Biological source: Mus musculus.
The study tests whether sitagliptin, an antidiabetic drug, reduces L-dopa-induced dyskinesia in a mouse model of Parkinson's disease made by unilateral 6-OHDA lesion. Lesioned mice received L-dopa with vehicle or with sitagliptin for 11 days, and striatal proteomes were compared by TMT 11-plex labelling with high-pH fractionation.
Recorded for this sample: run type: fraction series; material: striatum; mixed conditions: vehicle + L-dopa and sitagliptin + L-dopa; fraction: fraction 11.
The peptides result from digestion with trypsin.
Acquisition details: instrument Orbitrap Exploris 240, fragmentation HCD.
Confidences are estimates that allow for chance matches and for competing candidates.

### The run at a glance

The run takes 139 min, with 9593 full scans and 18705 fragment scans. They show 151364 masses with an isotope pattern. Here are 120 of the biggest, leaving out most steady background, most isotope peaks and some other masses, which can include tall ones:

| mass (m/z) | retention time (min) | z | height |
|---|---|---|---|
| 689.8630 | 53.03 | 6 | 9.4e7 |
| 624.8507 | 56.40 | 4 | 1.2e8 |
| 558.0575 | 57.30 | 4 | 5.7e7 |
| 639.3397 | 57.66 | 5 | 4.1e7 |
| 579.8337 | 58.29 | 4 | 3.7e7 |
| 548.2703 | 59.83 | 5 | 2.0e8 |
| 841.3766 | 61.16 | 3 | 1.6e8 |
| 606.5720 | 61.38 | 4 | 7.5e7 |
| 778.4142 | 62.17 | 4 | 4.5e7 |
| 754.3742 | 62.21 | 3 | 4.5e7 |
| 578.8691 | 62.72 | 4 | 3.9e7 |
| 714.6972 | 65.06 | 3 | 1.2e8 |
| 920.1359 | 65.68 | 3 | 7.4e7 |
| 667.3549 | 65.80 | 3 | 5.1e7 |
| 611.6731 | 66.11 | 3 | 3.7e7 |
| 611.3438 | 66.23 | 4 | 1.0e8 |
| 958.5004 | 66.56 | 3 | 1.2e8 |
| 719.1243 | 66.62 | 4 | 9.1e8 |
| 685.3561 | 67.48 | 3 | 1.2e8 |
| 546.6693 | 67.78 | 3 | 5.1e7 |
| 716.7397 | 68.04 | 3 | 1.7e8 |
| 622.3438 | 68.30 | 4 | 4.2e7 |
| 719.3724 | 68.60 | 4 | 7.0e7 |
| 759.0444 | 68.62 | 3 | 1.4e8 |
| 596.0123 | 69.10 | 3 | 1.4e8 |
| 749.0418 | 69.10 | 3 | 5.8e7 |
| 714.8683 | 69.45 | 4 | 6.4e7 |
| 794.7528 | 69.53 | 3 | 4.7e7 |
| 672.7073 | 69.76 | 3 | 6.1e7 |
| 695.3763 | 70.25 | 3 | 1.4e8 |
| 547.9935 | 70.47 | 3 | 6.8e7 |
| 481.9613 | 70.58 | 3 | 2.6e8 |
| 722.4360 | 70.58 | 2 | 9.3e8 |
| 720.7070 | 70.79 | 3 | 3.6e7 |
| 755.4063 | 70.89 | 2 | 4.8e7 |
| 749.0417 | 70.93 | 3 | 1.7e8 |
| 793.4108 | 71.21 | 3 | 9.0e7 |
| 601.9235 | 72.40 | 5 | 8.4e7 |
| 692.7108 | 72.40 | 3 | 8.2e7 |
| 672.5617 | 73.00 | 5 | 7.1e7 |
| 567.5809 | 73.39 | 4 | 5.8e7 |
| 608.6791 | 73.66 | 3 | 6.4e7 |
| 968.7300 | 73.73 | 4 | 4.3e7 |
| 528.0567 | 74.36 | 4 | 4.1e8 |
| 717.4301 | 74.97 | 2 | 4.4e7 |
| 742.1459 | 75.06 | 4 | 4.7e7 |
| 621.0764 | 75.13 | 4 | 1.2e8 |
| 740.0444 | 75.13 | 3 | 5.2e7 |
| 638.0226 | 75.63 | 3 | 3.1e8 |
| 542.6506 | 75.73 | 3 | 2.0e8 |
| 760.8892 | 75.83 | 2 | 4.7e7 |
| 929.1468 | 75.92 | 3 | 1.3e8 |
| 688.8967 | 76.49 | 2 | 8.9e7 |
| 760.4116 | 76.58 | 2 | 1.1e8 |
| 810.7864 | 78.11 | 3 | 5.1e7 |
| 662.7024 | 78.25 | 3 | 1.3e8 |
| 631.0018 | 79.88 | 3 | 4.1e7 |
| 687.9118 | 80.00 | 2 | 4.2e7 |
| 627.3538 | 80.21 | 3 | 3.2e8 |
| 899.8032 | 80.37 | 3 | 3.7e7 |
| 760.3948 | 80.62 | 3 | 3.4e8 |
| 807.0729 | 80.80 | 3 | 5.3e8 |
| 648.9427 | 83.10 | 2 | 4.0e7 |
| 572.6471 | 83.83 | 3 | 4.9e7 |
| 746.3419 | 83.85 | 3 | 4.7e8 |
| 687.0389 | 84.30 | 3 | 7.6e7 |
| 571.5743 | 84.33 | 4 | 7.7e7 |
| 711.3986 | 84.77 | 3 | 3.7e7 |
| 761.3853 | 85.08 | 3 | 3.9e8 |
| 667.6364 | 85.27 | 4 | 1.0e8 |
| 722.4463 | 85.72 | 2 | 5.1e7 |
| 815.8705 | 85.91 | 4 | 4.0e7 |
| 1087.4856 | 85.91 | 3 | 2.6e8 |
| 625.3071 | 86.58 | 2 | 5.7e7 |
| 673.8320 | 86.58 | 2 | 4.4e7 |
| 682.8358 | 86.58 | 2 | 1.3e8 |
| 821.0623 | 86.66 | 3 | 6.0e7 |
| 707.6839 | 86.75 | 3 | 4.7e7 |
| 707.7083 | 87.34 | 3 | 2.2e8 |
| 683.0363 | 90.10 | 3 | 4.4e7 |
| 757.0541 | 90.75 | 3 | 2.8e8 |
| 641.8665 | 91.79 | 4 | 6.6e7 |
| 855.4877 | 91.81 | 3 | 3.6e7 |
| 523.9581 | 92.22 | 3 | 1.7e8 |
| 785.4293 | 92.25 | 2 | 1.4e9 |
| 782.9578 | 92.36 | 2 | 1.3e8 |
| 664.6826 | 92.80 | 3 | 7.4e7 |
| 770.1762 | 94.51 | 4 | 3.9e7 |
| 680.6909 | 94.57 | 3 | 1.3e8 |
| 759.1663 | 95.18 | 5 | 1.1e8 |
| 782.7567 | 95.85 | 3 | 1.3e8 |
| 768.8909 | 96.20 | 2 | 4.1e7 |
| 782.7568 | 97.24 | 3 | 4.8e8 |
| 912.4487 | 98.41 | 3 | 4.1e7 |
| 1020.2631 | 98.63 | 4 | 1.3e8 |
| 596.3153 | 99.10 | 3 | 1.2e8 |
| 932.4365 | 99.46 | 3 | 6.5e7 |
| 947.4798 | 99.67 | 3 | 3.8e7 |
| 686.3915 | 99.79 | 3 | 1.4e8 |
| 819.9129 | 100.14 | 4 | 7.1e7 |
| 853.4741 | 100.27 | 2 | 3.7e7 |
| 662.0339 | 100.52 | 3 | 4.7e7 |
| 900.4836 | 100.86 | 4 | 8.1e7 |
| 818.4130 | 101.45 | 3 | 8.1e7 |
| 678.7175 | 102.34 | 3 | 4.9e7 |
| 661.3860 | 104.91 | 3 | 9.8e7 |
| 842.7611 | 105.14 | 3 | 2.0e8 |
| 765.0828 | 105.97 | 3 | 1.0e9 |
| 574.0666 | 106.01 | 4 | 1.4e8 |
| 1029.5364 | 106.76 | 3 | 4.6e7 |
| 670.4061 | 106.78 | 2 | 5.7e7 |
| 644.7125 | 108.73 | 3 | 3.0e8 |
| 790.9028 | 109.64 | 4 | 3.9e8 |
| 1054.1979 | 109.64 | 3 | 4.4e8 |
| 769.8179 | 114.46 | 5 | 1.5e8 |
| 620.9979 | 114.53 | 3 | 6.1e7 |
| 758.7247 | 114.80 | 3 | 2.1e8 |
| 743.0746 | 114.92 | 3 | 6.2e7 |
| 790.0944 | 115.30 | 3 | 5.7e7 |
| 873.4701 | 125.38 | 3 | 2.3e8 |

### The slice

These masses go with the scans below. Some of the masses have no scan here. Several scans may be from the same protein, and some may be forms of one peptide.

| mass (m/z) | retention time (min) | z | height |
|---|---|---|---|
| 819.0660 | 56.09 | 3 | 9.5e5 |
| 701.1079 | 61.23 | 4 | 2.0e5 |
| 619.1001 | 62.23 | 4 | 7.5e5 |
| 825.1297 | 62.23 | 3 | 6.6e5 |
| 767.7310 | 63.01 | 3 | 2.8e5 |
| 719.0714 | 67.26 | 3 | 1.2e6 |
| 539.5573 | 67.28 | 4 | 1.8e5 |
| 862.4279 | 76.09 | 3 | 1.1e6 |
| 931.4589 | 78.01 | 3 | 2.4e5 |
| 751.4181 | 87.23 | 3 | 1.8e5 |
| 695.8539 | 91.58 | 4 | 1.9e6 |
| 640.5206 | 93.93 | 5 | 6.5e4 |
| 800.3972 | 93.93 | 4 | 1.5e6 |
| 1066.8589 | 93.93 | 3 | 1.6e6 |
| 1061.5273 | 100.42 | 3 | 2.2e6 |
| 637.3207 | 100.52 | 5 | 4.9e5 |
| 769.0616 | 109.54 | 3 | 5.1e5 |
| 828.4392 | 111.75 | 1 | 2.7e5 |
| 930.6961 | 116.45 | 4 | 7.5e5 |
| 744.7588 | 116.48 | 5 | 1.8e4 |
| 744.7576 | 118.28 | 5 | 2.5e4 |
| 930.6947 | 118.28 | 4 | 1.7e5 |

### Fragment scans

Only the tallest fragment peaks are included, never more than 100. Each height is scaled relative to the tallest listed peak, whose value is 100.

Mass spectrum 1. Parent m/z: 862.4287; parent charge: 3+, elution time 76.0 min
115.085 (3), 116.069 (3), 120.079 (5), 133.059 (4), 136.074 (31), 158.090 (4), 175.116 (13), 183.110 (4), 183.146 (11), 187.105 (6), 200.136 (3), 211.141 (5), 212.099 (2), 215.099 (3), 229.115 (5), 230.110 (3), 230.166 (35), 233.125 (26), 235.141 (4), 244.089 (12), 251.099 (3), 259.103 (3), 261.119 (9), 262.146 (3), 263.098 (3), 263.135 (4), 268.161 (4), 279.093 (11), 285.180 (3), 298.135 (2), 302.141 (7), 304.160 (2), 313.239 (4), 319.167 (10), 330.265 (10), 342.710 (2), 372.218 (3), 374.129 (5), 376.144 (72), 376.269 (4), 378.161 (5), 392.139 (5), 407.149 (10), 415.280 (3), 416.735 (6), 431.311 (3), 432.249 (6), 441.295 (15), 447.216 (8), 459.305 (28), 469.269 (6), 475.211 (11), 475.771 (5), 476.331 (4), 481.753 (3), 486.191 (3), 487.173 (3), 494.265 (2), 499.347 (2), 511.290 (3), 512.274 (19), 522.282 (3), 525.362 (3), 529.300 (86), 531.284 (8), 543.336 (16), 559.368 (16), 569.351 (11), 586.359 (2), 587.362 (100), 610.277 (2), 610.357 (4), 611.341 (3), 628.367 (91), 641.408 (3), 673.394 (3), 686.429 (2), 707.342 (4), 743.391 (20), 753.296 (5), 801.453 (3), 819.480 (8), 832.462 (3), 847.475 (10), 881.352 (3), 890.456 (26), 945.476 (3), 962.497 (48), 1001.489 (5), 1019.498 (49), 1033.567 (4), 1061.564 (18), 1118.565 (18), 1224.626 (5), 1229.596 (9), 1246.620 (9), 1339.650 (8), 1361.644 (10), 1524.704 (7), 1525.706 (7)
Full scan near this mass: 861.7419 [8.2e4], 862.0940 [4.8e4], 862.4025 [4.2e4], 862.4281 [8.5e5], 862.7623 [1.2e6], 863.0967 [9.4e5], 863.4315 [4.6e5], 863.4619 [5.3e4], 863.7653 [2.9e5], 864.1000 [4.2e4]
Fragment matches:
ion	m/z
y1	175.12
y2	262.15
y3	319.17
y4	432.25
y5	529.30
y6	628.37
y7	743.39
y8	890.46
y9	1019.50
y10	1118.57
y11	1246.62
y12	1361.64
y13	1524.70
b2	459.31
b3	587.36
b4 2+	342.71
b5	847.48
b6	962.50
b6 2+	481.75
b7	1061.56
b7 2+	531.28
b8	1224.63
b9	1339.65
y1-NH3	158.09
y3-NH3	302.14
y5-H2O	511.29
y5-NH3	512.27
y6-H2O	610.36
y6-NH3	611.34
y9-H2O	1001.49
y11-NH3	1229.60
b2-H2O	441.30
b3-H2O	569.35
b3-H2O 2+	285.18
b6-NH3	945.48
b7-H2O 2+	522.28
a1	330.27
a2	431.31
a3	559.37
a5	819.48
a7	1033.57
PI-CO internal	183.15
DV-CO internal	187.11
PI internal	211.14
TQ-H2O internal	212.10
DV internal	215.10
VE internal	229.12
TQ internal	230.11
PY-CO internal	233.13
VY-CO internal	235.14
DQ internal	244.09
YD-CO internal	251.10
PY internal	261.12
FD internal	263.10
VY internal	263.14
PIG internal	268.16
YD internal	279.09
EFD-H2O internal	374.13
PYD internal	376.14
YDV internal	378.16
EFD internal	392.14
YDQ internal	407.15
PYDV internal	475.21
PYDVYD internal	753.30
imm(F)	120.08
imm(Y)	136.07
cleaved tag	230.17
y13 M+1	1525.71
Proposed sequence: K[TMT6plex]TQPYDVYDQVEFDVPIGSR (high, 95%)
Protein: NADH dehydrogenase [ubiquinone] iron-sulfur protein 2, mitochondrial (Ndufs2, Q91WD5)

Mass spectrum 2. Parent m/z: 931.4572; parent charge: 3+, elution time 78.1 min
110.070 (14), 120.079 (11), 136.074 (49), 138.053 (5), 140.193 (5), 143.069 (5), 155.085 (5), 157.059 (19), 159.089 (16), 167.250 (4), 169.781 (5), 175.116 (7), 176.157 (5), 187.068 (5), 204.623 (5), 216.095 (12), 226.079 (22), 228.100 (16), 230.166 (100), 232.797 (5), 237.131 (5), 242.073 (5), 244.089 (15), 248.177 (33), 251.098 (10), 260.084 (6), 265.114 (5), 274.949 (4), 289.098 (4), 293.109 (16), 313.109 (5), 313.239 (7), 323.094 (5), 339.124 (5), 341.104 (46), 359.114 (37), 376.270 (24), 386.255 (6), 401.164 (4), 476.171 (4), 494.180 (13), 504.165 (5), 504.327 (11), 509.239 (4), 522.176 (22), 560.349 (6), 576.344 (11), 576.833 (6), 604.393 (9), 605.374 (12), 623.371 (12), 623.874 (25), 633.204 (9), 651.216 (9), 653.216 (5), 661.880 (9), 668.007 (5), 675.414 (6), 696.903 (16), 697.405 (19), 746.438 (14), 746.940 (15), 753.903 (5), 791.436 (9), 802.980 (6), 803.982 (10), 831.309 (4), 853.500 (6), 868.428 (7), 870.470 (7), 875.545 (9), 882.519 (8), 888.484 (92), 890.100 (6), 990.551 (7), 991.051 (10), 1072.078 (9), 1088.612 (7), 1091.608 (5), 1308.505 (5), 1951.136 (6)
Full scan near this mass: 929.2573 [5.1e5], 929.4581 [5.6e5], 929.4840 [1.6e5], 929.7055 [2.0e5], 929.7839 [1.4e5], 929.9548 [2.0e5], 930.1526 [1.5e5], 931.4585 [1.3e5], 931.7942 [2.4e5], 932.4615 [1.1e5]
Fragment matches: no ion series assigned
Proposed sequence: no reliable match

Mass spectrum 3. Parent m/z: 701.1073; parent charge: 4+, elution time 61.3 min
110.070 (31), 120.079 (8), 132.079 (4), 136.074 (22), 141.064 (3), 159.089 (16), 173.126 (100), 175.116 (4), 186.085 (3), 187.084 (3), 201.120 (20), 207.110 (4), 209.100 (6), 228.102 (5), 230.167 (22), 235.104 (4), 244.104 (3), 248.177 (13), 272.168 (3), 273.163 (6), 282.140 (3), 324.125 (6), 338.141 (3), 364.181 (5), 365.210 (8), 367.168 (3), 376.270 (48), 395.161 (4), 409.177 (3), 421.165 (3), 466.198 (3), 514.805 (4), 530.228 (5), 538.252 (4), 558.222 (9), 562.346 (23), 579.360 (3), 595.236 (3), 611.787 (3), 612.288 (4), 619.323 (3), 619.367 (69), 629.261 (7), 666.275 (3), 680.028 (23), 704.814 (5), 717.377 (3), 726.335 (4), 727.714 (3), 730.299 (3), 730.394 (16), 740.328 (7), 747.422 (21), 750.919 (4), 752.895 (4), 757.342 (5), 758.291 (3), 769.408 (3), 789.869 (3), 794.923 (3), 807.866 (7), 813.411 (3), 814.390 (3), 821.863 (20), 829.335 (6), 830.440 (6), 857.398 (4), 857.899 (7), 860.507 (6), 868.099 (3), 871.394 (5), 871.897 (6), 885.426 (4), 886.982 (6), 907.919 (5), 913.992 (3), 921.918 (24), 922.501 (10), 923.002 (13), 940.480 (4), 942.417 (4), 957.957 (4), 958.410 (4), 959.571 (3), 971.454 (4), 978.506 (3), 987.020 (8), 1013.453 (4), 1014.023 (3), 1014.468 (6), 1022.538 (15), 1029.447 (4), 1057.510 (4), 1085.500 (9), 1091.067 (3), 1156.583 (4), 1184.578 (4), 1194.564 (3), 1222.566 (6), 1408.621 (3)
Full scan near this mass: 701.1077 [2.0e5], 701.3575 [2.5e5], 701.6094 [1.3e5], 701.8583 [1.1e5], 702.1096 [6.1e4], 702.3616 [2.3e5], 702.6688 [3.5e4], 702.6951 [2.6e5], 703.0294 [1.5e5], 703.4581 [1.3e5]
Fragment matches:
ion	m/z
y1	376.27
y2	562.35
y3	619.37
y4	747.42
y5	860.51
y6	959.57
y11 2+	794.92
y12 2+	830.44
y13 2+	886.98
y14 2+	922.50
y15 2+	987.02
y16 2+	1022.54
y17 2+	1091.07
y17 3+	727.71
y20 3+	813.41
b2	201.12
b3	364.18
b9	958.41
b10	1029.45
b16 2+	857.40
b17 2+	921.92
b18 2+	971.45
y2-NH3 2+	273.16
y4-NH3	730.39
y14-NH3 2+	913.99
y15-NH3 2+	978.51
y16-NH3 2+	1014.02
b7-H2O	740.33
a2	173.13
QG internal	186.09
YA-CO internal	207.11
HA internal	209.10
YA internal	235.10
GW internal	244.10
GEH internal	324.13
EHA internal	338.14
AGEH internal	395.16
HAEA internal	409.18
YAGE internal	421.17
imm(H)	110.07
imm(Y)	136.07
imm(W)	159.09
cleaved tag	230.17
b16 2+ M+1	857.90
y14 2+ M+1	923.00
Proposed sequence: TVYAGEHAEAIASREQEVLQGWK[TMT6plex] (very high, 99%)
Protein: Spectrin beta chain (Sptbn4, E9PX29)

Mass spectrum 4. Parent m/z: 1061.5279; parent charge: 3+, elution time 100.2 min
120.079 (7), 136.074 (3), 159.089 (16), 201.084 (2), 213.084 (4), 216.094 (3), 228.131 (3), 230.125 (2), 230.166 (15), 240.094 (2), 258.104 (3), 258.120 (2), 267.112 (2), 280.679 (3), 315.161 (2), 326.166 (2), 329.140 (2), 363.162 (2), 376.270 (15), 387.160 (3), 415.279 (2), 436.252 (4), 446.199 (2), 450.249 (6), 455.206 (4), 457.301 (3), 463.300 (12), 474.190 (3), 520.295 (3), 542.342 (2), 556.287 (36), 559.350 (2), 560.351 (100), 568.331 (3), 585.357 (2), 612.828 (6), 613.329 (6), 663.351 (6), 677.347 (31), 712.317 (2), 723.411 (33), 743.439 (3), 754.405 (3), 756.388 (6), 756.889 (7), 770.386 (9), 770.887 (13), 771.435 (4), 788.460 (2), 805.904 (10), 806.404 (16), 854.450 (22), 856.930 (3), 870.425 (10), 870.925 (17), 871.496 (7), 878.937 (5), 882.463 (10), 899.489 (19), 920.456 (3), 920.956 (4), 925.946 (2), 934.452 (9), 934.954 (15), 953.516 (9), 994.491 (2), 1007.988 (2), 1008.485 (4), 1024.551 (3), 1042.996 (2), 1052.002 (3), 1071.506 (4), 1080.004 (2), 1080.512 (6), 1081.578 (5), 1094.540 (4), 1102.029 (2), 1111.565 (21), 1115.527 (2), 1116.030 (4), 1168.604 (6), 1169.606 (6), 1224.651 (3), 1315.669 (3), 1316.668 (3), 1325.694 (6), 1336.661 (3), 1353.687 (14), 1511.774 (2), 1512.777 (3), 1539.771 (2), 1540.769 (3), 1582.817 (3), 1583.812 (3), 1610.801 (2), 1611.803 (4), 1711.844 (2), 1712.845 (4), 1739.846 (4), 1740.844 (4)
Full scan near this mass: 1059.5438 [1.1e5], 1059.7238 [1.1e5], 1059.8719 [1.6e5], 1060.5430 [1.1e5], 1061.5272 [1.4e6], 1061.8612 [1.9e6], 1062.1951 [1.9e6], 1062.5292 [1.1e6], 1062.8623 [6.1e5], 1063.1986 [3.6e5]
Fragment matches:
ion	m/z
y1	376.27
y2	463.30
y3	560.35
y3 2+	280.68
y4	723.41
y5	854.45
y6	953.52
y7	1024.55
y8	1081.58
y9	1168.60
y10	1315.67
b2	457.30
b3	585.36
b4	771.44
b5	899.49
b5 2+	450.25
b7	1111.57
b7 2+	556.29
b8	1224.65
b8 2+	612.83
b9	1353.69
b9 2+	677.35
b10	1539.77
b10 2+	770.39
b11	1610.80
b11 2+	805.90
b12	1739.85
b12 2+	870.43
b13 2+	934.45
b14 2+	1007.99
b16 2+	1080.00
b17 2+	1115.53
y3-H2O	542.34
b3-NH3	568.33
b4-NH3	754.41
b5-NH3	882.46
b7-NH3	1094.54
b9-NH3	1336.66
b13-NH3 2+	925.95
b15-NH3 2+	1043.00
b16-NH3 2+	1071.51
a4	743.44
a5	871.50
a9	1325.69
a10	1511.77
a12	1711.84
AE internal	201.08
PD internal	213.08
SGA internal	216.09
GAV internal	228.13
WA-CO internal	230.13
EQ-H2O internal	240.09
EQ internal	258.10
WA internal	258.12
SGAV internal	315.16
PDI internal	326.17
AEQ internal	329.14
QFS internal	363.16
EWA internal	387.16
PDIE internal	455.21
PDIEWA internal	712.32
imm(F)	120.08
imm(Y)	136.07
imm(W)	159.09
cleaved tag	230.17
b8 2+ M+1	613.33
b10 2+ M+1	770.89
b11 2+ M+1	806.40
b12 2+ M+1	870.93
b13 2+ M+1	934.95
b14 2+ M+1	1008.49
b17 2+ M+1	1116.03
y9 M+1	1169.61
y10 M+1	1316.67
a10 M+1	1512.78
b10 M+1	1540.77
b11 M+1	1611.80
a12 M+1	1712.85
b12 M+1	1740.84
Proposed sequence: [TMT6plex]-ARQWQPDIEWAEQFSGAVMYPSK[TMT6plex] (very high, 99%)
Protein: NADH dehydrogenase [ubiquinone] iron-sulfur protein 2, mitochondrial (Ndufs2, Q91WD5)

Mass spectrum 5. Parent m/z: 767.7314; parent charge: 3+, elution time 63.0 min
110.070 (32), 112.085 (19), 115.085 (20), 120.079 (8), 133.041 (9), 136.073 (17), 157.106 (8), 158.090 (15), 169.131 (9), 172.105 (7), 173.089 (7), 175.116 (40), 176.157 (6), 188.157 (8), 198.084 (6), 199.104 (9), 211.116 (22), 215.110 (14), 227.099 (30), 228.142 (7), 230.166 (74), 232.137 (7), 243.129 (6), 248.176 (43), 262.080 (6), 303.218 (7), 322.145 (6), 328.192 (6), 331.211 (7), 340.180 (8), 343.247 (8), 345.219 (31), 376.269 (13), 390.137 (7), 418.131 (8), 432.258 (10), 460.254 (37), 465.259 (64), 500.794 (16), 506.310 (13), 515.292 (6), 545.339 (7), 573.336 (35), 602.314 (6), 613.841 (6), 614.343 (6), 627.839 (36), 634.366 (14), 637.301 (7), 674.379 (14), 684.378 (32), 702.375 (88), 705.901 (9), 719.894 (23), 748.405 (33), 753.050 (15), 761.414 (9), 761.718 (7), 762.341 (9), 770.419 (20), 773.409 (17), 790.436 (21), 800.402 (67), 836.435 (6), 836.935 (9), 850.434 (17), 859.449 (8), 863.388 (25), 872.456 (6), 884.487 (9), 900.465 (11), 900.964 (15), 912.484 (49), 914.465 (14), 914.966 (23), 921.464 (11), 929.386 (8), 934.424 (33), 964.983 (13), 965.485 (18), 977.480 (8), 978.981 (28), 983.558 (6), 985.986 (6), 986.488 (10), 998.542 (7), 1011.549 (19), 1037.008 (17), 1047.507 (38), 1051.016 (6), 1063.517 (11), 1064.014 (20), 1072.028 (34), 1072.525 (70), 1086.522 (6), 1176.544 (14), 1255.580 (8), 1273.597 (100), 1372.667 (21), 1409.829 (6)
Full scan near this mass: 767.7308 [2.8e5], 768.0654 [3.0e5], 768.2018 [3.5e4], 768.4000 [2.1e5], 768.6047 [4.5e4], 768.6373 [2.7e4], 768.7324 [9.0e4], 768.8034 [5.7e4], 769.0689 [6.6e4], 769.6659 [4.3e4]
Fragment matches:
ion	m/z
y1	175.12
y2	232.14
y3	345.22
y5	602.31
y6	762.34
y7	863.39
y8	934.42
y9	1047.51
y10	1176.54
y11	1273.60
y11 2+	637.30
y12	1372.67
y14 2+	800.40
y16 2+	921.46
y17 2+	985.99
b1	331.21
b2	460.25
b3	573.34
b4	702.38
b5	773.41
b6 2+	465.26
b9 2+	627.84
b10 2+	684.38
b11 2+	719.89
b12 2+	770.42
b13 2+	850.43
b14 2+	914.47
b15 2+	978.98
y1-H2O	157.11
y1-NH3	158.09
y2-NH3	215.11
y3-NH3	328.19
y11-H2O	1255.58
y17-NH3 2+	977.48
b6-NH3	912.48
b7-NH3	1011.55
b12-H2O 2+	761.41
a1	303.22
a2	432.26
a3	545.34
a4	674.38
parent-H2O 3+	761.72
AT internal	173.09
PE-CO internal	199.10
PE internal	227.10
AR internal	228.14
EL internal	243.13
TC[Carbamidomethyl] internal	262.08
PEL internal	340.18
TC[Carbamidomethyl]Q internal	390.14
C[Carbamidomethyl]QE internal	418.13
imm(R-NH3)	112.09
imm(C(cam))	133.04
cleaved tag	230.17
b14 2+ M+1	914.97
y17 2+ M+1	986.49
Proposed sequence: [TMT6plex]-TELEARVPELATC[Carbamidomethyl]QELGR (very high, 99%)
Protein: Spectrin beta chain (Sptbn4, E9PX29)

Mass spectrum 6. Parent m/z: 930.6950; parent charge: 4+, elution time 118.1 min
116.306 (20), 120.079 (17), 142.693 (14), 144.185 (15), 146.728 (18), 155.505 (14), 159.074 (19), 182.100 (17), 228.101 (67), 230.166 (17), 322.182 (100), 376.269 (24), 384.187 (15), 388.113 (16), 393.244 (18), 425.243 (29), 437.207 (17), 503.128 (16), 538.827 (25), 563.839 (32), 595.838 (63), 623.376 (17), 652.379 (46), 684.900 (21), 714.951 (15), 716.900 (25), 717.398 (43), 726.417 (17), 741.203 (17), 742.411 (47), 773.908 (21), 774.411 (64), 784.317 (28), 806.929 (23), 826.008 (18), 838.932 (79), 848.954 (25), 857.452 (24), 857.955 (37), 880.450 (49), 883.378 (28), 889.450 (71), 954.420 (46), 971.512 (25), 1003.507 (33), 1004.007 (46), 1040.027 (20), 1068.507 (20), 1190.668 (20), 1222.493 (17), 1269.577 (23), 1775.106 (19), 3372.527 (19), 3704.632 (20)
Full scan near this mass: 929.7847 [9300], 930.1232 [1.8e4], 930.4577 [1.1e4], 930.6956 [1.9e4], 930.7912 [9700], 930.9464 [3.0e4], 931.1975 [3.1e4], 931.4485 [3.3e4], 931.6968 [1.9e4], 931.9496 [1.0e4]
Fragment matches:
ion	m/z
y2	322.18
y3	437.21
y6	784.32
y7	883.38
y8	954.42
b3 2+	425.24
b6	1190.67
b6 2+	595.84
b7 2+	652.38
b8 2+	716.90
b9 2+	774.41
b10 2+	838.93
b11 2+	889.45
b13 2+	1003.51
b11-H2O 2+	880.45
imm(F)	120.08
cleaved tag	230.17
b8 2+ M+1	717.40
b13 2+ M+1	1004.01
Proposed sequence: [TMT6plex]-K[TMT6plex]M[Oxidation]DLIDLEDETIDAEVM[Oxidation]NSLAVTMDDFR (high, 90%)
Protein: Transitional endoplasmic reticulum ATPase (Vcp, Q01853)

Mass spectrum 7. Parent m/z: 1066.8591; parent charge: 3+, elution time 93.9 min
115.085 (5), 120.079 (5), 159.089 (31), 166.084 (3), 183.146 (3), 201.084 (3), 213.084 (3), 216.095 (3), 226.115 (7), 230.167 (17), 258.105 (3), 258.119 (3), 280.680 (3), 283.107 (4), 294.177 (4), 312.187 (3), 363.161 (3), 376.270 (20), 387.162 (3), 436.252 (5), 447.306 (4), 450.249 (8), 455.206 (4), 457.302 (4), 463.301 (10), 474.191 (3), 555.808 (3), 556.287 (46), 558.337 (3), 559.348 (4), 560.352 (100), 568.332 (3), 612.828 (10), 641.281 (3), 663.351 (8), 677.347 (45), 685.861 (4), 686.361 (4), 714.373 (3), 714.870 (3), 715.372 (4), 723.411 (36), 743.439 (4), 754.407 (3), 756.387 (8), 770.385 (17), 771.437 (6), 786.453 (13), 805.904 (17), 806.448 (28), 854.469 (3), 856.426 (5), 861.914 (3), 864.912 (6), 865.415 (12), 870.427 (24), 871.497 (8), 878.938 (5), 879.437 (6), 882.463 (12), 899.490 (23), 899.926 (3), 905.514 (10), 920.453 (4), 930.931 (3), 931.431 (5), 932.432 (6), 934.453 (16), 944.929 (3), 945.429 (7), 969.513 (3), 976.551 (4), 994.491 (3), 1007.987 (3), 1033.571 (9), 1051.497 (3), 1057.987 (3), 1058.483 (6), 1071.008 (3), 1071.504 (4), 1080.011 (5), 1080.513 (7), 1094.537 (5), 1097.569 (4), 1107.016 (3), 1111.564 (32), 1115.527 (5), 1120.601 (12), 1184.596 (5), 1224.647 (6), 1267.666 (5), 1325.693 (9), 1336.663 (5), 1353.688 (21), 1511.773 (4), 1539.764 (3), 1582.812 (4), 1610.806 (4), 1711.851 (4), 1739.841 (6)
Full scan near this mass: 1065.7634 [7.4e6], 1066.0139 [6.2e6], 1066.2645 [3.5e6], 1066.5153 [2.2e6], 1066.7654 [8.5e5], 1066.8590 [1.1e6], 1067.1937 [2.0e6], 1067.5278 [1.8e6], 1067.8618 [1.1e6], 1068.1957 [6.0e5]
Against scan 4, this peptide measures about 15.99 Da heavier. Shared peaks include that scan's b14 2+, b16 2+, b17 2+, y1, y2, y3, y3 2+ and y4. Moved by the same mass: that scan's y6 to 969.51, y8 to 1097.57, y9 to 1184.60.
Fragment matches:
ion	m/z
y1	376.27
y2	463.30
y3	560.35
y3 2+	280.68
y4	723.41
y6	969.51
y8	1097.57
y9	1184.60
b2	457.30
b4	771.44
b5	899.49
b5 2+	450.25
b7	1111.56
b7 2+	556.29
b8	1224.65
b8 2+	612.83
b9	1353.69
b9 2+	677.35
b10	1539.76
b10 2+	770.39
b11	1610.81
b11 2+	805.90
b12	1739.84
b12 2+	870.43
b13 2+	934.45
b14 2+	1007.99
b15 2+	1051.50
b16 2+	1080.01
b17 2+	1115.53
y5-CH4SO	806.45
y6-CH4SO	905.51
y7-CH4SO	976.55
y8-CH4SO	1033.57
y9-CH4SO	1120.60
y10-CH4SO	1267.67
b3-NH3	568.33
b4-NH3	754.41
b5-NH3	882.46
b7-NH3	1094.54
b9-NH3	1336.66
b12-NH3 2+	861.91
b16-H2O 2+	1071.01
b16-NH3 2+	1071.50
b17-NH3 2+	1107.02
a4	743.44
a5	871.50
a9	1325.69
a10	1511.77
a11	1582.81
a12	1711.85
AE internal	201.08
PD internal	213.08
SGA internal	216.10
QP internal	226.12
EQ internal	258.11
WA internal	258.12
QFS internal	363.16
EWA internal	387.16
PDIE internal	455.21
PDIEW internal	641.28
imm(F)	120.08
imm(W)	159.09
cleaved tag	230.17
b16 2+ M+1	1080.51
Proposed sequence: [TMT6plex]-ARQWQPDIEWAEQFSGAVM[Oxidation]YPSK[TMT6plex] (very high, 99%)
Protein: NADH dehydrogenase [ubiquinone] iron-sulfur protein 2, mitochondrial (Ndufs2, Q91WD5)

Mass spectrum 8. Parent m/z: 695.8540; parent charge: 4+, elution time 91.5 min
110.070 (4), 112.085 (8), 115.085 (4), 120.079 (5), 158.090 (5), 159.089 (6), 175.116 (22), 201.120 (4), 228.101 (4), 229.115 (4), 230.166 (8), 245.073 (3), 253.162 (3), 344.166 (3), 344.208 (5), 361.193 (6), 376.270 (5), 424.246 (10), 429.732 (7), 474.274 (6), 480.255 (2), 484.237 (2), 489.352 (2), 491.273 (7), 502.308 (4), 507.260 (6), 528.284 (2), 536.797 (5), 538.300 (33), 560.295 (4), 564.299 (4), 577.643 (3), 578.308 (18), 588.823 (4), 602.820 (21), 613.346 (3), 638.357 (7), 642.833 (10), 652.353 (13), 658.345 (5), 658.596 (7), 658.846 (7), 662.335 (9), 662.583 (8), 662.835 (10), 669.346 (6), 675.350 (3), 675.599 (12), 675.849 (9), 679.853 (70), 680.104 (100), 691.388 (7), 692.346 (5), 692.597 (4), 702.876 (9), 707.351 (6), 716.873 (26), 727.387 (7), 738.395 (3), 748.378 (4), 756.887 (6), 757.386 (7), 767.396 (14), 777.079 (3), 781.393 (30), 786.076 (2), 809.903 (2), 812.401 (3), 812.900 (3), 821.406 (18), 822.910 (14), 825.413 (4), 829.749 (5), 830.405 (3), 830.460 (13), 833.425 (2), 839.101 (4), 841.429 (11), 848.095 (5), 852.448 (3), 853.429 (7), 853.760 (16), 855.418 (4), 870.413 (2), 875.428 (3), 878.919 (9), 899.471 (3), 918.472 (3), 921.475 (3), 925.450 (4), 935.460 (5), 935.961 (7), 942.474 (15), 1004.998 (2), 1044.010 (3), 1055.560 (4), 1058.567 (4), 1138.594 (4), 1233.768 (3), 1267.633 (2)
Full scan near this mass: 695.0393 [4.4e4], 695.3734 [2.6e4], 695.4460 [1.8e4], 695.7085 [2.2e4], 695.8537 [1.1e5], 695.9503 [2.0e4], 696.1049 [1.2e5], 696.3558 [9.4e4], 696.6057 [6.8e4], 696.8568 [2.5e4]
Fragment matches:
ion	m/z
y1	175.12
y2	361.19
y3	474.27
y6 2+	429.73
y7 2+	480.26
y8 2+	536.80
b1	344.21
b2	491.27
b3	578.31
b4	691.39
b5 2+	424.25
b7 2+	538.30
b8 2+	602.82
b9 2+	652.35
b10 2+	716.87
b11 2+	781.39
y1-NH3	158.09
y2-NH3	344.17
y4-NH3	613.35
y5-NH3	727.39
y6-NH3	841.43
y7-NH3	942.47
y8-NH3	1055.56
y8-NH3 2+	528.28
b3-H2O	560.30
b5-NH3	830.46
b7-NH3	1058.57
parent-CH4SO 4+	679.85
imm(R-NH3)	112.09
imm(F)	120.08
imm(W)	159.09
cleaved tag	230.17
parent-CH4SO 4+ M+1	680.10
Proposed sequence: [TMT6plex]-NFSLRIDEVEEM[Oxidation]LTNNRIWR (very high, 99%)
Protein: NADH dehydrogenase [ubiquinone] iron-sulfur protein 2, mitochondrial (Ndufs2, Q91WD5)

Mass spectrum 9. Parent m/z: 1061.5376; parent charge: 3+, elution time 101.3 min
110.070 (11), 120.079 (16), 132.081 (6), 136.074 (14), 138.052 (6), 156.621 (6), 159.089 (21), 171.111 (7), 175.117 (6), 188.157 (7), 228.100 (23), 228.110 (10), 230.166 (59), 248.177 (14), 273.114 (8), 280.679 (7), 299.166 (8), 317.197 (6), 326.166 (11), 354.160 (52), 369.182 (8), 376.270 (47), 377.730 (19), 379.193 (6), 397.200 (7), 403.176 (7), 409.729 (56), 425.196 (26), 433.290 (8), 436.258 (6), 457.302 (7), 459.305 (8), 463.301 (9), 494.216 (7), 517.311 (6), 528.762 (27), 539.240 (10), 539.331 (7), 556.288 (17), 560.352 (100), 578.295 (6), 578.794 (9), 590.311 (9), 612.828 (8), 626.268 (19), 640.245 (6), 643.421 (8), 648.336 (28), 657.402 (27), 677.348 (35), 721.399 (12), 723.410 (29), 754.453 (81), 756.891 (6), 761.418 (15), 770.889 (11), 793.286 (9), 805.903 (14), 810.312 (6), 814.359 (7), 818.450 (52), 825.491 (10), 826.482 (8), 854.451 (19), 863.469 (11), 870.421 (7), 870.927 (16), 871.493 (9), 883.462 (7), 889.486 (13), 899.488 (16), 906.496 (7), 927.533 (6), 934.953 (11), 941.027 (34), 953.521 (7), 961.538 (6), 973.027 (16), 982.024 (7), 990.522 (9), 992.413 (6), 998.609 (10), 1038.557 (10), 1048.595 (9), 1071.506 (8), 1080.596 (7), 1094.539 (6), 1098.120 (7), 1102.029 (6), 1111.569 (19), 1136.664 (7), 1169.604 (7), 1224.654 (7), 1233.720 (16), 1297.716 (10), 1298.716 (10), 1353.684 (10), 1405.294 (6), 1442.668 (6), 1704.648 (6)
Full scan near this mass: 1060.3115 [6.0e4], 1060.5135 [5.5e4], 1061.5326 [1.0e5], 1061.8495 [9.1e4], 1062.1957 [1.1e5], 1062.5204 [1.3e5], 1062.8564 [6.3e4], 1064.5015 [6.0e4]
Same precursor as scan 4. The peaks in common include that scan's b12 2+, y1, y2, y3, y3 2+, y4, y5 and y6.
Fragment matches:
ion	m/z
y1	376.27
y2	463.30
y3	560.35
y3 2+	280.68
y4	723.41
y5	854.45
y6	953.52
b2	457.30
b5	899.49
b7	1111.57
b7 2+	556.29
b8	1224.65
b8 2+	612.83
b9	1353.68
b9 2+	677.35
b11 2+	805.90
b12 2+	870.42
b7-NH3	1094.54
b16-NH3 2+	1071.51
a5	871.49
PDI internal	326.17
imm(F)	120.08
imm(Y)	136.07
imm(W)	159.09
cleaved tag	230.17
Proposed sequence: [TMT6plex]-ARQWQPDIEWAEQFSGAVMYPSK[TMT6plex] (high, 90%)
Protein: NADH dehydrogenase [ubiquinone] iron-sulfur protein 2, mitochondrial (Ndufs2, Q91WD5)

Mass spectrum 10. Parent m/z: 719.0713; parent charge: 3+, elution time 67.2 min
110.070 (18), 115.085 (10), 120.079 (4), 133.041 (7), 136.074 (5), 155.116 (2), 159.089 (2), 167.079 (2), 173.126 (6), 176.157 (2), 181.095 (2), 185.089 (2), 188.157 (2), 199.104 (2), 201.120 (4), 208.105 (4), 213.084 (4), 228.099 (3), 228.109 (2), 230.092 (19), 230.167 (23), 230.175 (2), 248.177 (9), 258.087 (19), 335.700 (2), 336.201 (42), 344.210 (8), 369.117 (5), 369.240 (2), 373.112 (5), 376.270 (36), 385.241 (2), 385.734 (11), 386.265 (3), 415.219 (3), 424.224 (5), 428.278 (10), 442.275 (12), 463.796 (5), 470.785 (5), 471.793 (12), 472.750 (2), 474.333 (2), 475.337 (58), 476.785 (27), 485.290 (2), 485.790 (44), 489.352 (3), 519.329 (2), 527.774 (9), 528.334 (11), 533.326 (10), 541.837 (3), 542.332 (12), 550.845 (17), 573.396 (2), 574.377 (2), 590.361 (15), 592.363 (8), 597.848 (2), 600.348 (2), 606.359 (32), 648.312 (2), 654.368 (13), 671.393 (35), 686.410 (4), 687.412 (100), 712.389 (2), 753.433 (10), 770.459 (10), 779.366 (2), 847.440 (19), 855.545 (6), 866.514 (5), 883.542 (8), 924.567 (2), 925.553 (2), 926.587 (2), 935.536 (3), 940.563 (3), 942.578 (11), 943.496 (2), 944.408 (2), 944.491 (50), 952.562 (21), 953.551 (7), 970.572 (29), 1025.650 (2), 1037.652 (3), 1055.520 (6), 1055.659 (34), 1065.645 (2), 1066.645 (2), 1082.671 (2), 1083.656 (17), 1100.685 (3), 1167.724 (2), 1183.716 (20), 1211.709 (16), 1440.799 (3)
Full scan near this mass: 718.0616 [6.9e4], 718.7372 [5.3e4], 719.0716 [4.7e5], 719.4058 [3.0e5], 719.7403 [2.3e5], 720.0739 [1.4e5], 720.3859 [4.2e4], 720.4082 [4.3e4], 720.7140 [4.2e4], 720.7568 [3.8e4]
Fragment matches:
ion	m/z
y1	376.27
y2	475.34
y3	590.36
y4	687.41
y4 2+	344.21
y5	847.44
y5 2+	424.22
y6	944.49
y6 2+	472.75
b1	386.27
b4	671.39
b4 2+	336.20
b5	770.46
b5 2+	385.73
b6	883.54
b6 2+	442.28
b7	970.57
b7 2+	485.79
b8	1083.66
b8 2+	542.33
b9	1211.71
b9 2+	606.36
y4-NH3 2+	335.70
y5-H2O 2+	415.22
y7-NH3	1055.52
y7-H2O 2+	527.77
b4-NH3	654.37
b5-NH3	753.43
b6-NH3	866.51
b7-H2O	952.56
b7-NH3	953.55
b7-H2O 2+	476.79
b8-H2O	1065.65
b8-H2O 2+	533.33
b9-NH3 2+	597.85
a6	855.55
a7	942.58
a8	1055.66
a9	1183.72
IS-CO internal	173.13
PD-CO internal	185.09
IS internal	201.12
PD internal	213.08
PC[Carbamidomethyl]-CO internal	230.09
PC[Carbamidomethyl] internal	258.09
C[Carbamidomethyl]PD internal	373.11
imm(C(cam))	133.04
cleaved tag	230.17
b8-H2O M+1	1066.65
Proposed sequence: [TMT6plex]-RLGDVISIQPC[Carbamidomethyl]PDVK[TMT6plex] (very high, 99%)
Protein: Transitional endoplasmic reticulum ATPase (Vcp, Q01853)

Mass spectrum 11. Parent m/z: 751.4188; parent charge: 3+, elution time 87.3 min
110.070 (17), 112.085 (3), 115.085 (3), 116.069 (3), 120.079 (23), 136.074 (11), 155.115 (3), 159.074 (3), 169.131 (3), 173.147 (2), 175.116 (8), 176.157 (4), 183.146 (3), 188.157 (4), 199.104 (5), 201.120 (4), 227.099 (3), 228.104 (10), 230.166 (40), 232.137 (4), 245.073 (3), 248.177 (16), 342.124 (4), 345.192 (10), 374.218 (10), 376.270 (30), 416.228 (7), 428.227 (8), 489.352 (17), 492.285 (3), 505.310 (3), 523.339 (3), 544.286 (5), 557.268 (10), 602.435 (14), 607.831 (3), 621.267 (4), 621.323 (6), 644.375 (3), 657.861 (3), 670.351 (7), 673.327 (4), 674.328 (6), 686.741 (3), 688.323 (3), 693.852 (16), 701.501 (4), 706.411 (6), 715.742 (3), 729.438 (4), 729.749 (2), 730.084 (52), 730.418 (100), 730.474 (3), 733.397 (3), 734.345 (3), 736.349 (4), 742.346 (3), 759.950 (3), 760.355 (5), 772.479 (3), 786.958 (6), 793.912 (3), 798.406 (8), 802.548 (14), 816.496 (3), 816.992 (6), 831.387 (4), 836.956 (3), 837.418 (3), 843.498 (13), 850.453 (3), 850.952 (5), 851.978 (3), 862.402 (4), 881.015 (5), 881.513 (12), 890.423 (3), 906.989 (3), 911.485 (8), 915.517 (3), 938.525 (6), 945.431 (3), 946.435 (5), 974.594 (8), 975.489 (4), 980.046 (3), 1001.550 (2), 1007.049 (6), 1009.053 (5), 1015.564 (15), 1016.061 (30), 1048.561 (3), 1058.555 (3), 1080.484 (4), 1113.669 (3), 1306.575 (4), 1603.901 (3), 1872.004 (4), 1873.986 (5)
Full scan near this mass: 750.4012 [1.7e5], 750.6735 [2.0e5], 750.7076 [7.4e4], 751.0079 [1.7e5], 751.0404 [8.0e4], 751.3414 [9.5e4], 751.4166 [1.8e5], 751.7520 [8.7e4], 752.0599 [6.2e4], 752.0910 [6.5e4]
Fragment matches:
ion	m/z
y1	376.27
y2	489.35
y3	602.44
y4	701.50
y5	802.55
y7	974.59
y11 2+	759.95
y12 2+	816.50
y13 2+	881.02
y14 2+	938.53
b3	621.27
b4	734.35
b5	862.40
b6	975.49
y8-NH3	1113.67
b2-CH4SO	428.23
b3-CH4SO	557.27
b4-CH4SO	670.35
b5-CH4SO	798.41
b6-CH4SO	911.49
b7-CH4SO	1058.56
parent-CH4SO 3+	730.08
imm(R-NH3)	112.09
imm(F)	120.08
cleaved tag	230.17
parent-CH4SO 3+ M+1	730.42
y12 2+ M+1	816.99
Proposed sequence: [TMT6plex]-M[Oxidation]DELQLFRGDTVLLK[TMT6plex] (very high, 99%)
Protein: Transitional endoplasmic reticulum ATPase (Vcp, Q01853)

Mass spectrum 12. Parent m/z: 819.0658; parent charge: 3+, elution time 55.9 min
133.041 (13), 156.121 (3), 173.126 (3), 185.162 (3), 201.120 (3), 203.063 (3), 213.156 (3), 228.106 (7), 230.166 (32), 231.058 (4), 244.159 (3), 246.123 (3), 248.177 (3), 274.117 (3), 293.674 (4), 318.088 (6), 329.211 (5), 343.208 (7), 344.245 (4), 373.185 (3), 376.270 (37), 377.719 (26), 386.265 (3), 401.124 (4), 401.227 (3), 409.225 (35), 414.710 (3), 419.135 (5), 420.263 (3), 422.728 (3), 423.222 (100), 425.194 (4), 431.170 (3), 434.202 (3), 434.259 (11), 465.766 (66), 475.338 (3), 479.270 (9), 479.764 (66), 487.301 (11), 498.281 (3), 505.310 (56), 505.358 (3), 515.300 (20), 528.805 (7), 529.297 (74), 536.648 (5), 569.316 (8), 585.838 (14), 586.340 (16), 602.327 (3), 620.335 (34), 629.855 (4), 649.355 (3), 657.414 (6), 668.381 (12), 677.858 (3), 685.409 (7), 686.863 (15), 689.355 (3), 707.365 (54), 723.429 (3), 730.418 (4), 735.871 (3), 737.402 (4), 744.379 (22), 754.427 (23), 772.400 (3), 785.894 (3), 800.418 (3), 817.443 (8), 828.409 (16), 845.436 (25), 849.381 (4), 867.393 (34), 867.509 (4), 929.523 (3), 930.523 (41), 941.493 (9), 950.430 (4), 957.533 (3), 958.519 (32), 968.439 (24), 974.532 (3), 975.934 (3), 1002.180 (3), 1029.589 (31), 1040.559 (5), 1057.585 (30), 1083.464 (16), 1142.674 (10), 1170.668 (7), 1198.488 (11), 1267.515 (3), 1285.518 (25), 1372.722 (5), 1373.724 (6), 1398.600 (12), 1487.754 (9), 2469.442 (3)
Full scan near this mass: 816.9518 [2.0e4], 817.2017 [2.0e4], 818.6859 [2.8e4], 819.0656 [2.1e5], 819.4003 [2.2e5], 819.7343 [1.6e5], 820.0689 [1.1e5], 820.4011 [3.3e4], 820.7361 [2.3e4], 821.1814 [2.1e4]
Fragment matches:
ion	m/z
y1	376.27
y2	505.31
y3	620.34
y4	707.37
y5	867.39
y5 2+	434.20
y6	968.44
y7	1083.46
y8	1198.49
y9	1285.52
y10	1398.60
b1	386.27
b2	515.30
b3	586.34
b3 2+	293.67
b4	685.41
b4 2+	343.21
b5	845.44
b5 2+	423.22
b6	958.52
b6 2+	479.76
b7	1057.59
b7 2+	529.30
b8	1170.67
b8 2+	585.84
b10	1372.72
b10 2+	686.86
b11	1487.75
b11 2+	744.38
b15 2+	975.93
y2-H2O	487.30
y3-H2O	602.33
y4-H2O	689.36
y5-H2O	849.38
y5-H2O 2+	425.19
y6-H2O	950.43
y9-H2O	1267.52
b2-NH3	498.28
b3-NH3	569.32
b4-NH3	668.38
b5-NH3	828.41
b5-NH3 2+	414.71
b6-NH3	941.49
b7-NH3	1040.56
b10-H2O 2+	677.86
b11-NH3 2+	735.87
b12-H2O 2+	785.89
a4	657.41
a5	817.44
a6	930.52
a7	1029.59
a8	1142.67
LS-CO internal	173.13
IV-CO internal	185.16
LS internal	201.12
SD internal	203.06
IV internal	213.16
DD internal	231.06
C[Carbamidomethyl]I-CO internal	246.12
C[Carbamidomethyl]I internal	274.12
SDD internal	318.09
VC[Carbamidomethyl]I internal	373.19
SDDT internal	419.14
LSDD internal	431.17
imm(C(cam))	133.04
cleaved tag	230.17
b10 M+1	1373.72
Proposed sequence: [TMT6plex]-REAVC[Carbamidomethyl]IVLSDDTC[Carbamidomethyl]SDEK[TMT6plex] (very high, 99%)
Protein: Transitional endoplasmic reticulum ATPase (Vcp, Q01853)

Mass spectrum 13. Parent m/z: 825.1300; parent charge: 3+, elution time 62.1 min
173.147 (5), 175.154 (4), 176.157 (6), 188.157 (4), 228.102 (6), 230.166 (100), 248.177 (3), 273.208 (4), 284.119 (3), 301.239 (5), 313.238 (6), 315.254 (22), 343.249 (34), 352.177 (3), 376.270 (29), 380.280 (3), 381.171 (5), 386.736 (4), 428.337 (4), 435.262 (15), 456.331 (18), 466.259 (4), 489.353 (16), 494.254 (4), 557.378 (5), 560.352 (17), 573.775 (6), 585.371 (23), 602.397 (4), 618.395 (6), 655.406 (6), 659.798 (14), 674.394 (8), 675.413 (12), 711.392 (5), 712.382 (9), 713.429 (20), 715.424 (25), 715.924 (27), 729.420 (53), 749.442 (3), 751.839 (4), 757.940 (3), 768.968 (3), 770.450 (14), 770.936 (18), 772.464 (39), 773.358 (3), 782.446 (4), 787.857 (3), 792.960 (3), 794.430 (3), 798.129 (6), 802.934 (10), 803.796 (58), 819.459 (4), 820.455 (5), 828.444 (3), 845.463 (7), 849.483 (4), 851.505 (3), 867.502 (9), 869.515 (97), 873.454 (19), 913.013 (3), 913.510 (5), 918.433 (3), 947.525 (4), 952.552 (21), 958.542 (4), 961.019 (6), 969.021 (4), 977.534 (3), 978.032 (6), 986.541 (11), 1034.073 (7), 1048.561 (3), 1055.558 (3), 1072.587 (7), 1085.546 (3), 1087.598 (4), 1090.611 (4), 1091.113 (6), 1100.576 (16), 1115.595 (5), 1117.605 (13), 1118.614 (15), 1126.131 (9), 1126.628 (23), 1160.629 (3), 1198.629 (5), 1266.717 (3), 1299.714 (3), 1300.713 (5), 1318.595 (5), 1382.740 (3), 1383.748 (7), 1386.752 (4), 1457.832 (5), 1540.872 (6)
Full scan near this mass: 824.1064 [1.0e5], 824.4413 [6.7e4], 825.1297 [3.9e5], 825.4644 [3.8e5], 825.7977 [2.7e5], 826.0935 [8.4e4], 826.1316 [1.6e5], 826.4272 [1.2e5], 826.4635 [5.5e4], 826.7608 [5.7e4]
Fragment matches:
ion	m/z
y1	376.27
y2	489.35
y3	618.40
y4	675.41
y5	772.46
y5 2+	386.74
y6	869.52
y6 2+	435.26
b1	343.25
b2	456.33
b3	585.37
b4	713.43
b5	873.45
b6	986.54
b7	1100.58
b8	1457.83
b8 2+	729.42
b9 2+	802.93
y6-H2O	851.51
y7-CH4SO	952.55
b9-CH4SO	1540.87
b9-NH3 2+	794.43
a1	315.25
a2	428.34
a3	557.38
a5	845.46
a6	958.54
a7	1072.59
parent-CH4SO 3+	803.80
parent-NH3 3+	819.46
PGE internal	284.12
PPGE internal	381.17
PPGEI internal	494.25
cleaved tag	230.17
Proposed sequence: [TMT6plex]-IIEQC[Carbamidomethyl]LNK[TMT6plex]M[Oxidation]PPGEIK[TMT6plex] (very high, 99%)
Protein: NADH dehydrogenase [ubiquinone] iron-sulfur protein 2, mitochondrial (Ndufs2, Q91WD5)

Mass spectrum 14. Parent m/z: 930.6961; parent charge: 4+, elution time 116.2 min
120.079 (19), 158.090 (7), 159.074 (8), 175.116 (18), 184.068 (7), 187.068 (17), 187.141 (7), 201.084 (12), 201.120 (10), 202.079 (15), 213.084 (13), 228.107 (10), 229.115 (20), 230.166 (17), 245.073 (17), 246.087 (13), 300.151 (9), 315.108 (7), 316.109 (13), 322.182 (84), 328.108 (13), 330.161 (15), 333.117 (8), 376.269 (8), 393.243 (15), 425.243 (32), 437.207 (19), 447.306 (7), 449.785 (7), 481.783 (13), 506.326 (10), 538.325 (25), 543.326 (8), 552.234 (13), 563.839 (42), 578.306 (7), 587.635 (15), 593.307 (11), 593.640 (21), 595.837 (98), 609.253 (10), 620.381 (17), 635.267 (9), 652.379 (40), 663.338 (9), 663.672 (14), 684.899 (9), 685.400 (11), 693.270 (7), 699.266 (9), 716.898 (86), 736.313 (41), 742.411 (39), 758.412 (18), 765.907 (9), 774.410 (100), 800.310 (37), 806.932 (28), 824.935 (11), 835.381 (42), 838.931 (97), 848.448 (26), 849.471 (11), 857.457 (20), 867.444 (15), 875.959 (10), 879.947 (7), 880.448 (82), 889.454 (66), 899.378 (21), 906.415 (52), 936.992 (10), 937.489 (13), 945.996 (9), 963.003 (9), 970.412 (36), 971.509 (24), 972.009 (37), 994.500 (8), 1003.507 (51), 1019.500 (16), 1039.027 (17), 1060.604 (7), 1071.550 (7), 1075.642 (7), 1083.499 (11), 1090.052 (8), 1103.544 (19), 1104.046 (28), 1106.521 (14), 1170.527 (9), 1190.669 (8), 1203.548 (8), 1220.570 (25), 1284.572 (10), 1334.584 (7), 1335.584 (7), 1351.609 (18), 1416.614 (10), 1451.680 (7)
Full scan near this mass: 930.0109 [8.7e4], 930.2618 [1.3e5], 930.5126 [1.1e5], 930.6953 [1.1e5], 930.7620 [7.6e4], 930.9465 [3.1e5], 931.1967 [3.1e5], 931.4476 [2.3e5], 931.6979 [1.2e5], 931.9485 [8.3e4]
Same precursor as scan 6, but 2 min earlier. A modification may sit on another residue here, which would move the fragments between the two sites. Recurring here: scan 6's b7 2+, b8 2+, b9 2+, b10 2+, b11 2+, b13 2+, y2 and y3.
Fragment matches:
ion	m/z
y1	175.12
y2	322.18
y3	437.21
y4	552.23
y5	699.27
y6	800.31
y7	899.38
y8	970.41
y9	1083.50
y10	1170.53
y11	1284.57
b3	849.47
b3 2+	425.24
b4 2+	481.78
b5	1075.64
b5 2+	538.33
b6	1190.67
b6 2+	595.84
b7 2+	652.38
b8 2+	716.90
b9 2+	774.41
b10 2+	838.93
b11 2+	889.45
b12 2+	946.00
b13 2+	1003.51
b14 2+	1039.03
b15 2+	1103.54
y1-NH3	158.09
y5-CH4SO	635.27
y6-CH4SO	736.31
y7-CH4SO	835.38
y8-CH4SO	906.42
y9-CH4SO	1019.50
y11-CH4SO	1220.57
y12-CH4SO	1351.61
b11-H2O 2+	880.45
b12-H2O 2+	936.99
b12-NH3 2+	937.49
b13-H2O 2+	994.50
DA-CO internal	159.07
NS-H2O internal	184.07
DA internal	187.07
AE internal	201.08
SL internal	201.12
NS internal	202.08
DL internal	229.12
ED internal	245.07
MN internal	246.09
IDA internal	300.15
MNS-H2O internal	315.11
DAE internal	316.11
TID internal	330.16
MNS internal	333.12
imm(F)	120.08
cleaved tag	230.17
b15 2+ M+1	1104.05
Proposed sequence: [TMT6plex]-K[TMT6plex]M[Oxidation]DLIDLEDETIDAEVMNSLAVTM[Oxidation]DDFR (very high, 99%)
Protein: Transitional endoplasmic reticulum ATPase (Vcp, Q01853)

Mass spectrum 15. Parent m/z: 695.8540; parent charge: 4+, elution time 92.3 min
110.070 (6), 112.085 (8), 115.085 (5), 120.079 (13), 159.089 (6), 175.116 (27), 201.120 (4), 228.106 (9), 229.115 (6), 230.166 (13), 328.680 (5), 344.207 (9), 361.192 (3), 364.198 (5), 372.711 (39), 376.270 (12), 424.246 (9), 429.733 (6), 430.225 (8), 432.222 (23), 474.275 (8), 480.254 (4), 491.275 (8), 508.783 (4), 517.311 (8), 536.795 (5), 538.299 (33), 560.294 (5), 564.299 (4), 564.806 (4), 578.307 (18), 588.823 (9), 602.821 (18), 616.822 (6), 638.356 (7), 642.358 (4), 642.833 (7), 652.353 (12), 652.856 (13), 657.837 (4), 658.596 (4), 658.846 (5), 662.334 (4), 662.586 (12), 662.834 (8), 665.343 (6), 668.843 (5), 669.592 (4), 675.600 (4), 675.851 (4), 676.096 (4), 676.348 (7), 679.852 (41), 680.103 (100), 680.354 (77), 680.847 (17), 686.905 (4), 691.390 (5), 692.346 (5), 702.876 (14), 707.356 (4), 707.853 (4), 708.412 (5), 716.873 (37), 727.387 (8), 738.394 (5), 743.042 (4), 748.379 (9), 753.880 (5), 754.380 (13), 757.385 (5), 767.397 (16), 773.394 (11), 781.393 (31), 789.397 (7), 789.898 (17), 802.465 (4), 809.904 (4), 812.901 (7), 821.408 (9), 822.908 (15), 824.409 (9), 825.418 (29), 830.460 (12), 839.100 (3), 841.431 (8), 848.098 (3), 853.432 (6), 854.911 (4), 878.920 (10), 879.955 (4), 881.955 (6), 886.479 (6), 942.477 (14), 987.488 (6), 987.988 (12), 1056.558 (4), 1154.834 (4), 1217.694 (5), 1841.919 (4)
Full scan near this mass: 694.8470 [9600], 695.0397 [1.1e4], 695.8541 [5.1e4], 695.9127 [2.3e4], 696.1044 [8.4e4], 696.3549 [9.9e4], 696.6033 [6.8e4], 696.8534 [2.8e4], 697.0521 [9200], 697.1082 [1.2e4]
The same precursor as scan 8. Shared peaks include scan 8's b10 2+, b11 2+, y1, y2, y3, y6 2+, y7 2+ and y8 2+.
Fragment matches:
ion	m/z
y1	175.12
y2	361.19
y3	474.28
y5 2+	372.71
y6 2+	429.73
y7 2+	480.25
y8 2+	536.80
b1	344.21
b2	491.28
b3	578.31
b4	691.39
b5 2+	424.25
b7 2+	538.30
b8 2+	602.82
b9 2+	652.35
b10 2+	716.87
b11 2+	781.39
b12 2+	854.91
y5-NH3	727.39
y5-NH3 2+	364.20
y6-NH3	841.43
y7-NH3	942.48
b3-H2O	560.29
b5-NH3	830.46
parent-CH4SO 4+	679.85
imm(R-NH3)	112.09
imm(F)	120.08
imm(W)	159.09
cleaved tag	230.17
b9 2+ M+1	652.86
parent-CH4SO 4+ M+1	680.10
parent-CH4SO 4+ M+2	680.35
Proposed sequence: [TMT6plex]-NFSLRIDEVEEM[Oxidation]LTNNRIWR (very high, 99%)
Protein: NADH dehydrogenase [ubiquinone] iron-sulfur protein 2, mitochondrial (Ndufs2, Q91WD5)

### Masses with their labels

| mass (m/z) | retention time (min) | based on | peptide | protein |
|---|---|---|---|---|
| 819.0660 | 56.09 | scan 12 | [TMT6plex]-REAVC[Carbamidomethyl]IVLSDDTC[Carbamidomethyl]SDEK[TMT6plex] | Vcp |
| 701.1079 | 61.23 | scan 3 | TVYAGEHAEAIASREQEVLQGWK[TMT6plex] | Sptbn4 |
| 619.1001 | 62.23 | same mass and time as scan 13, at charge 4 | [TMT6plex]-IIEQC[Carbamidomethyl]LNK[TMT6plex]M[Oxidation]PPGEIK[TMT6plex] | Ndufs2 |
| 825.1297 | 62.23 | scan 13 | [TMT6plex]-IIEQC[Carbamidomethyl]LNK[TMT6plex]M[Oxidation]PPGEIK[TMT6plex] | Ndufs2 |
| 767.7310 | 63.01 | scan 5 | [TMT6plex]-TELEARVPELATC[Carbamidomethyl]QELGR | Sptbn4 |
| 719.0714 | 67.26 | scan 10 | [TMT6plex]-RLGDVISIQPC[Carbamidomethyl]PDVK[TMT6plex] | Vcp |
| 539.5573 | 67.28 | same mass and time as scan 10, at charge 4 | [TMT6plex]-RLGDVISIQPC[Carbamidomethyl]PDVK[TMT6plex] | Vcp |
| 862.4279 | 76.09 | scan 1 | K[TMT6plex]TQPYDVYDQVEFDVPIGSR | Ndufs2 |
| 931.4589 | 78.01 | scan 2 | unassigned | - |
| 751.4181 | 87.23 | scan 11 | [TMT6plex]-M[Oxidation]DELQLFRGDTVLLK[TMT6plex] | Vcp |
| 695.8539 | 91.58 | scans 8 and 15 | [TMT6plex]-NFSLRIDEVEEM[Oxidation]LTNNRIWR | Ndufs2 |
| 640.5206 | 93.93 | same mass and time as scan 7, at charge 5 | [TMT6plex]-ARQWQPDIEWAEQFSGAVM[Oxidation]YPSK[TMT6plex] | Ndufs2 |
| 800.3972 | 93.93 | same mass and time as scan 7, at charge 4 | [TMT6plex]-ARQWQPDIEWAEQFSGAVM[Oxidation]YPSK[TMT6plex] | Ndufs2 |
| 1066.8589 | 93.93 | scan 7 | [TMT6plex]-ARQWQPDIEWAEQFSGAVM[Oxidation]YPSK[TMT6plex] | Ndufs2 |
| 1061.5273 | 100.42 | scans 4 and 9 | [TMT6plex]-ARQWQPDIEWAEQFSGAVMYPSK[TMT6plex] | Ndufs2 |
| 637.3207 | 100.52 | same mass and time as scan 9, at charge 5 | [TMT6plex]-ARQWQPDIEWAEQFSGAVMYPSK[TMT6plex] | Ndufs2 |
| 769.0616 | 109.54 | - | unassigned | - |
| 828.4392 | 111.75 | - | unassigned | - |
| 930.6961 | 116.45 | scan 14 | [TMT6plex]-K[TMT6plex]M[Oxidation]DLIDLEDETIDAEVMNSLAVTM[Oxidation]DDFR | Vcp |
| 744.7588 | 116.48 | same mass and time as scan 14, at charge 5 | [TMT6plex]-K[TMT6plex]M[Oxidation]DLIDLEDETIDAEVMNSLAVTM[Oxidation]DDFR | Vcp |
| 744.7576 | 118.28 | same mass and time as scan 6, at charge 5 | [TMT6plex]-K[TMT6plex]M[Oxidation]DLIDLEDETIDAEVM[Oxidation]NSLAVTMDDFR | Vcp |
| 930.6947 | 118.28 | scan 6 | [TMT6plex]-K[TMT6plex]M[Oxidation]DLIDLEDETIDAEVM[Oxidation]NSLAVTMDDFR | Vcp |

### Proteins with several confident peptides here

- Scans 1, 4, 7, 8, 9, 13 and 15: 4 peptides of NADH dehydrogenase [ubiquinone] iron-sulfur protein 2, mitochondrial (Ndufs2, Q91WD5). These scans cover residues 34-56, 250-269, 304-323 and 343-357 of its 463 residues.
- Scans 3 and 5: 2 peptides of Spectrin beta chain (Sptbn4, E9PX29). These scans cover residues 1899-1921 and 1985-2002 of its 2561 residues.
- Scans 6, 10, 11, 12 and 14: 4 peptides of Transitional endoplasmic reticulum ATPase (Vcp, Q01853). These scans cover residues 46-60, 65-81, 95-109 and 426-453 of its 806 residues.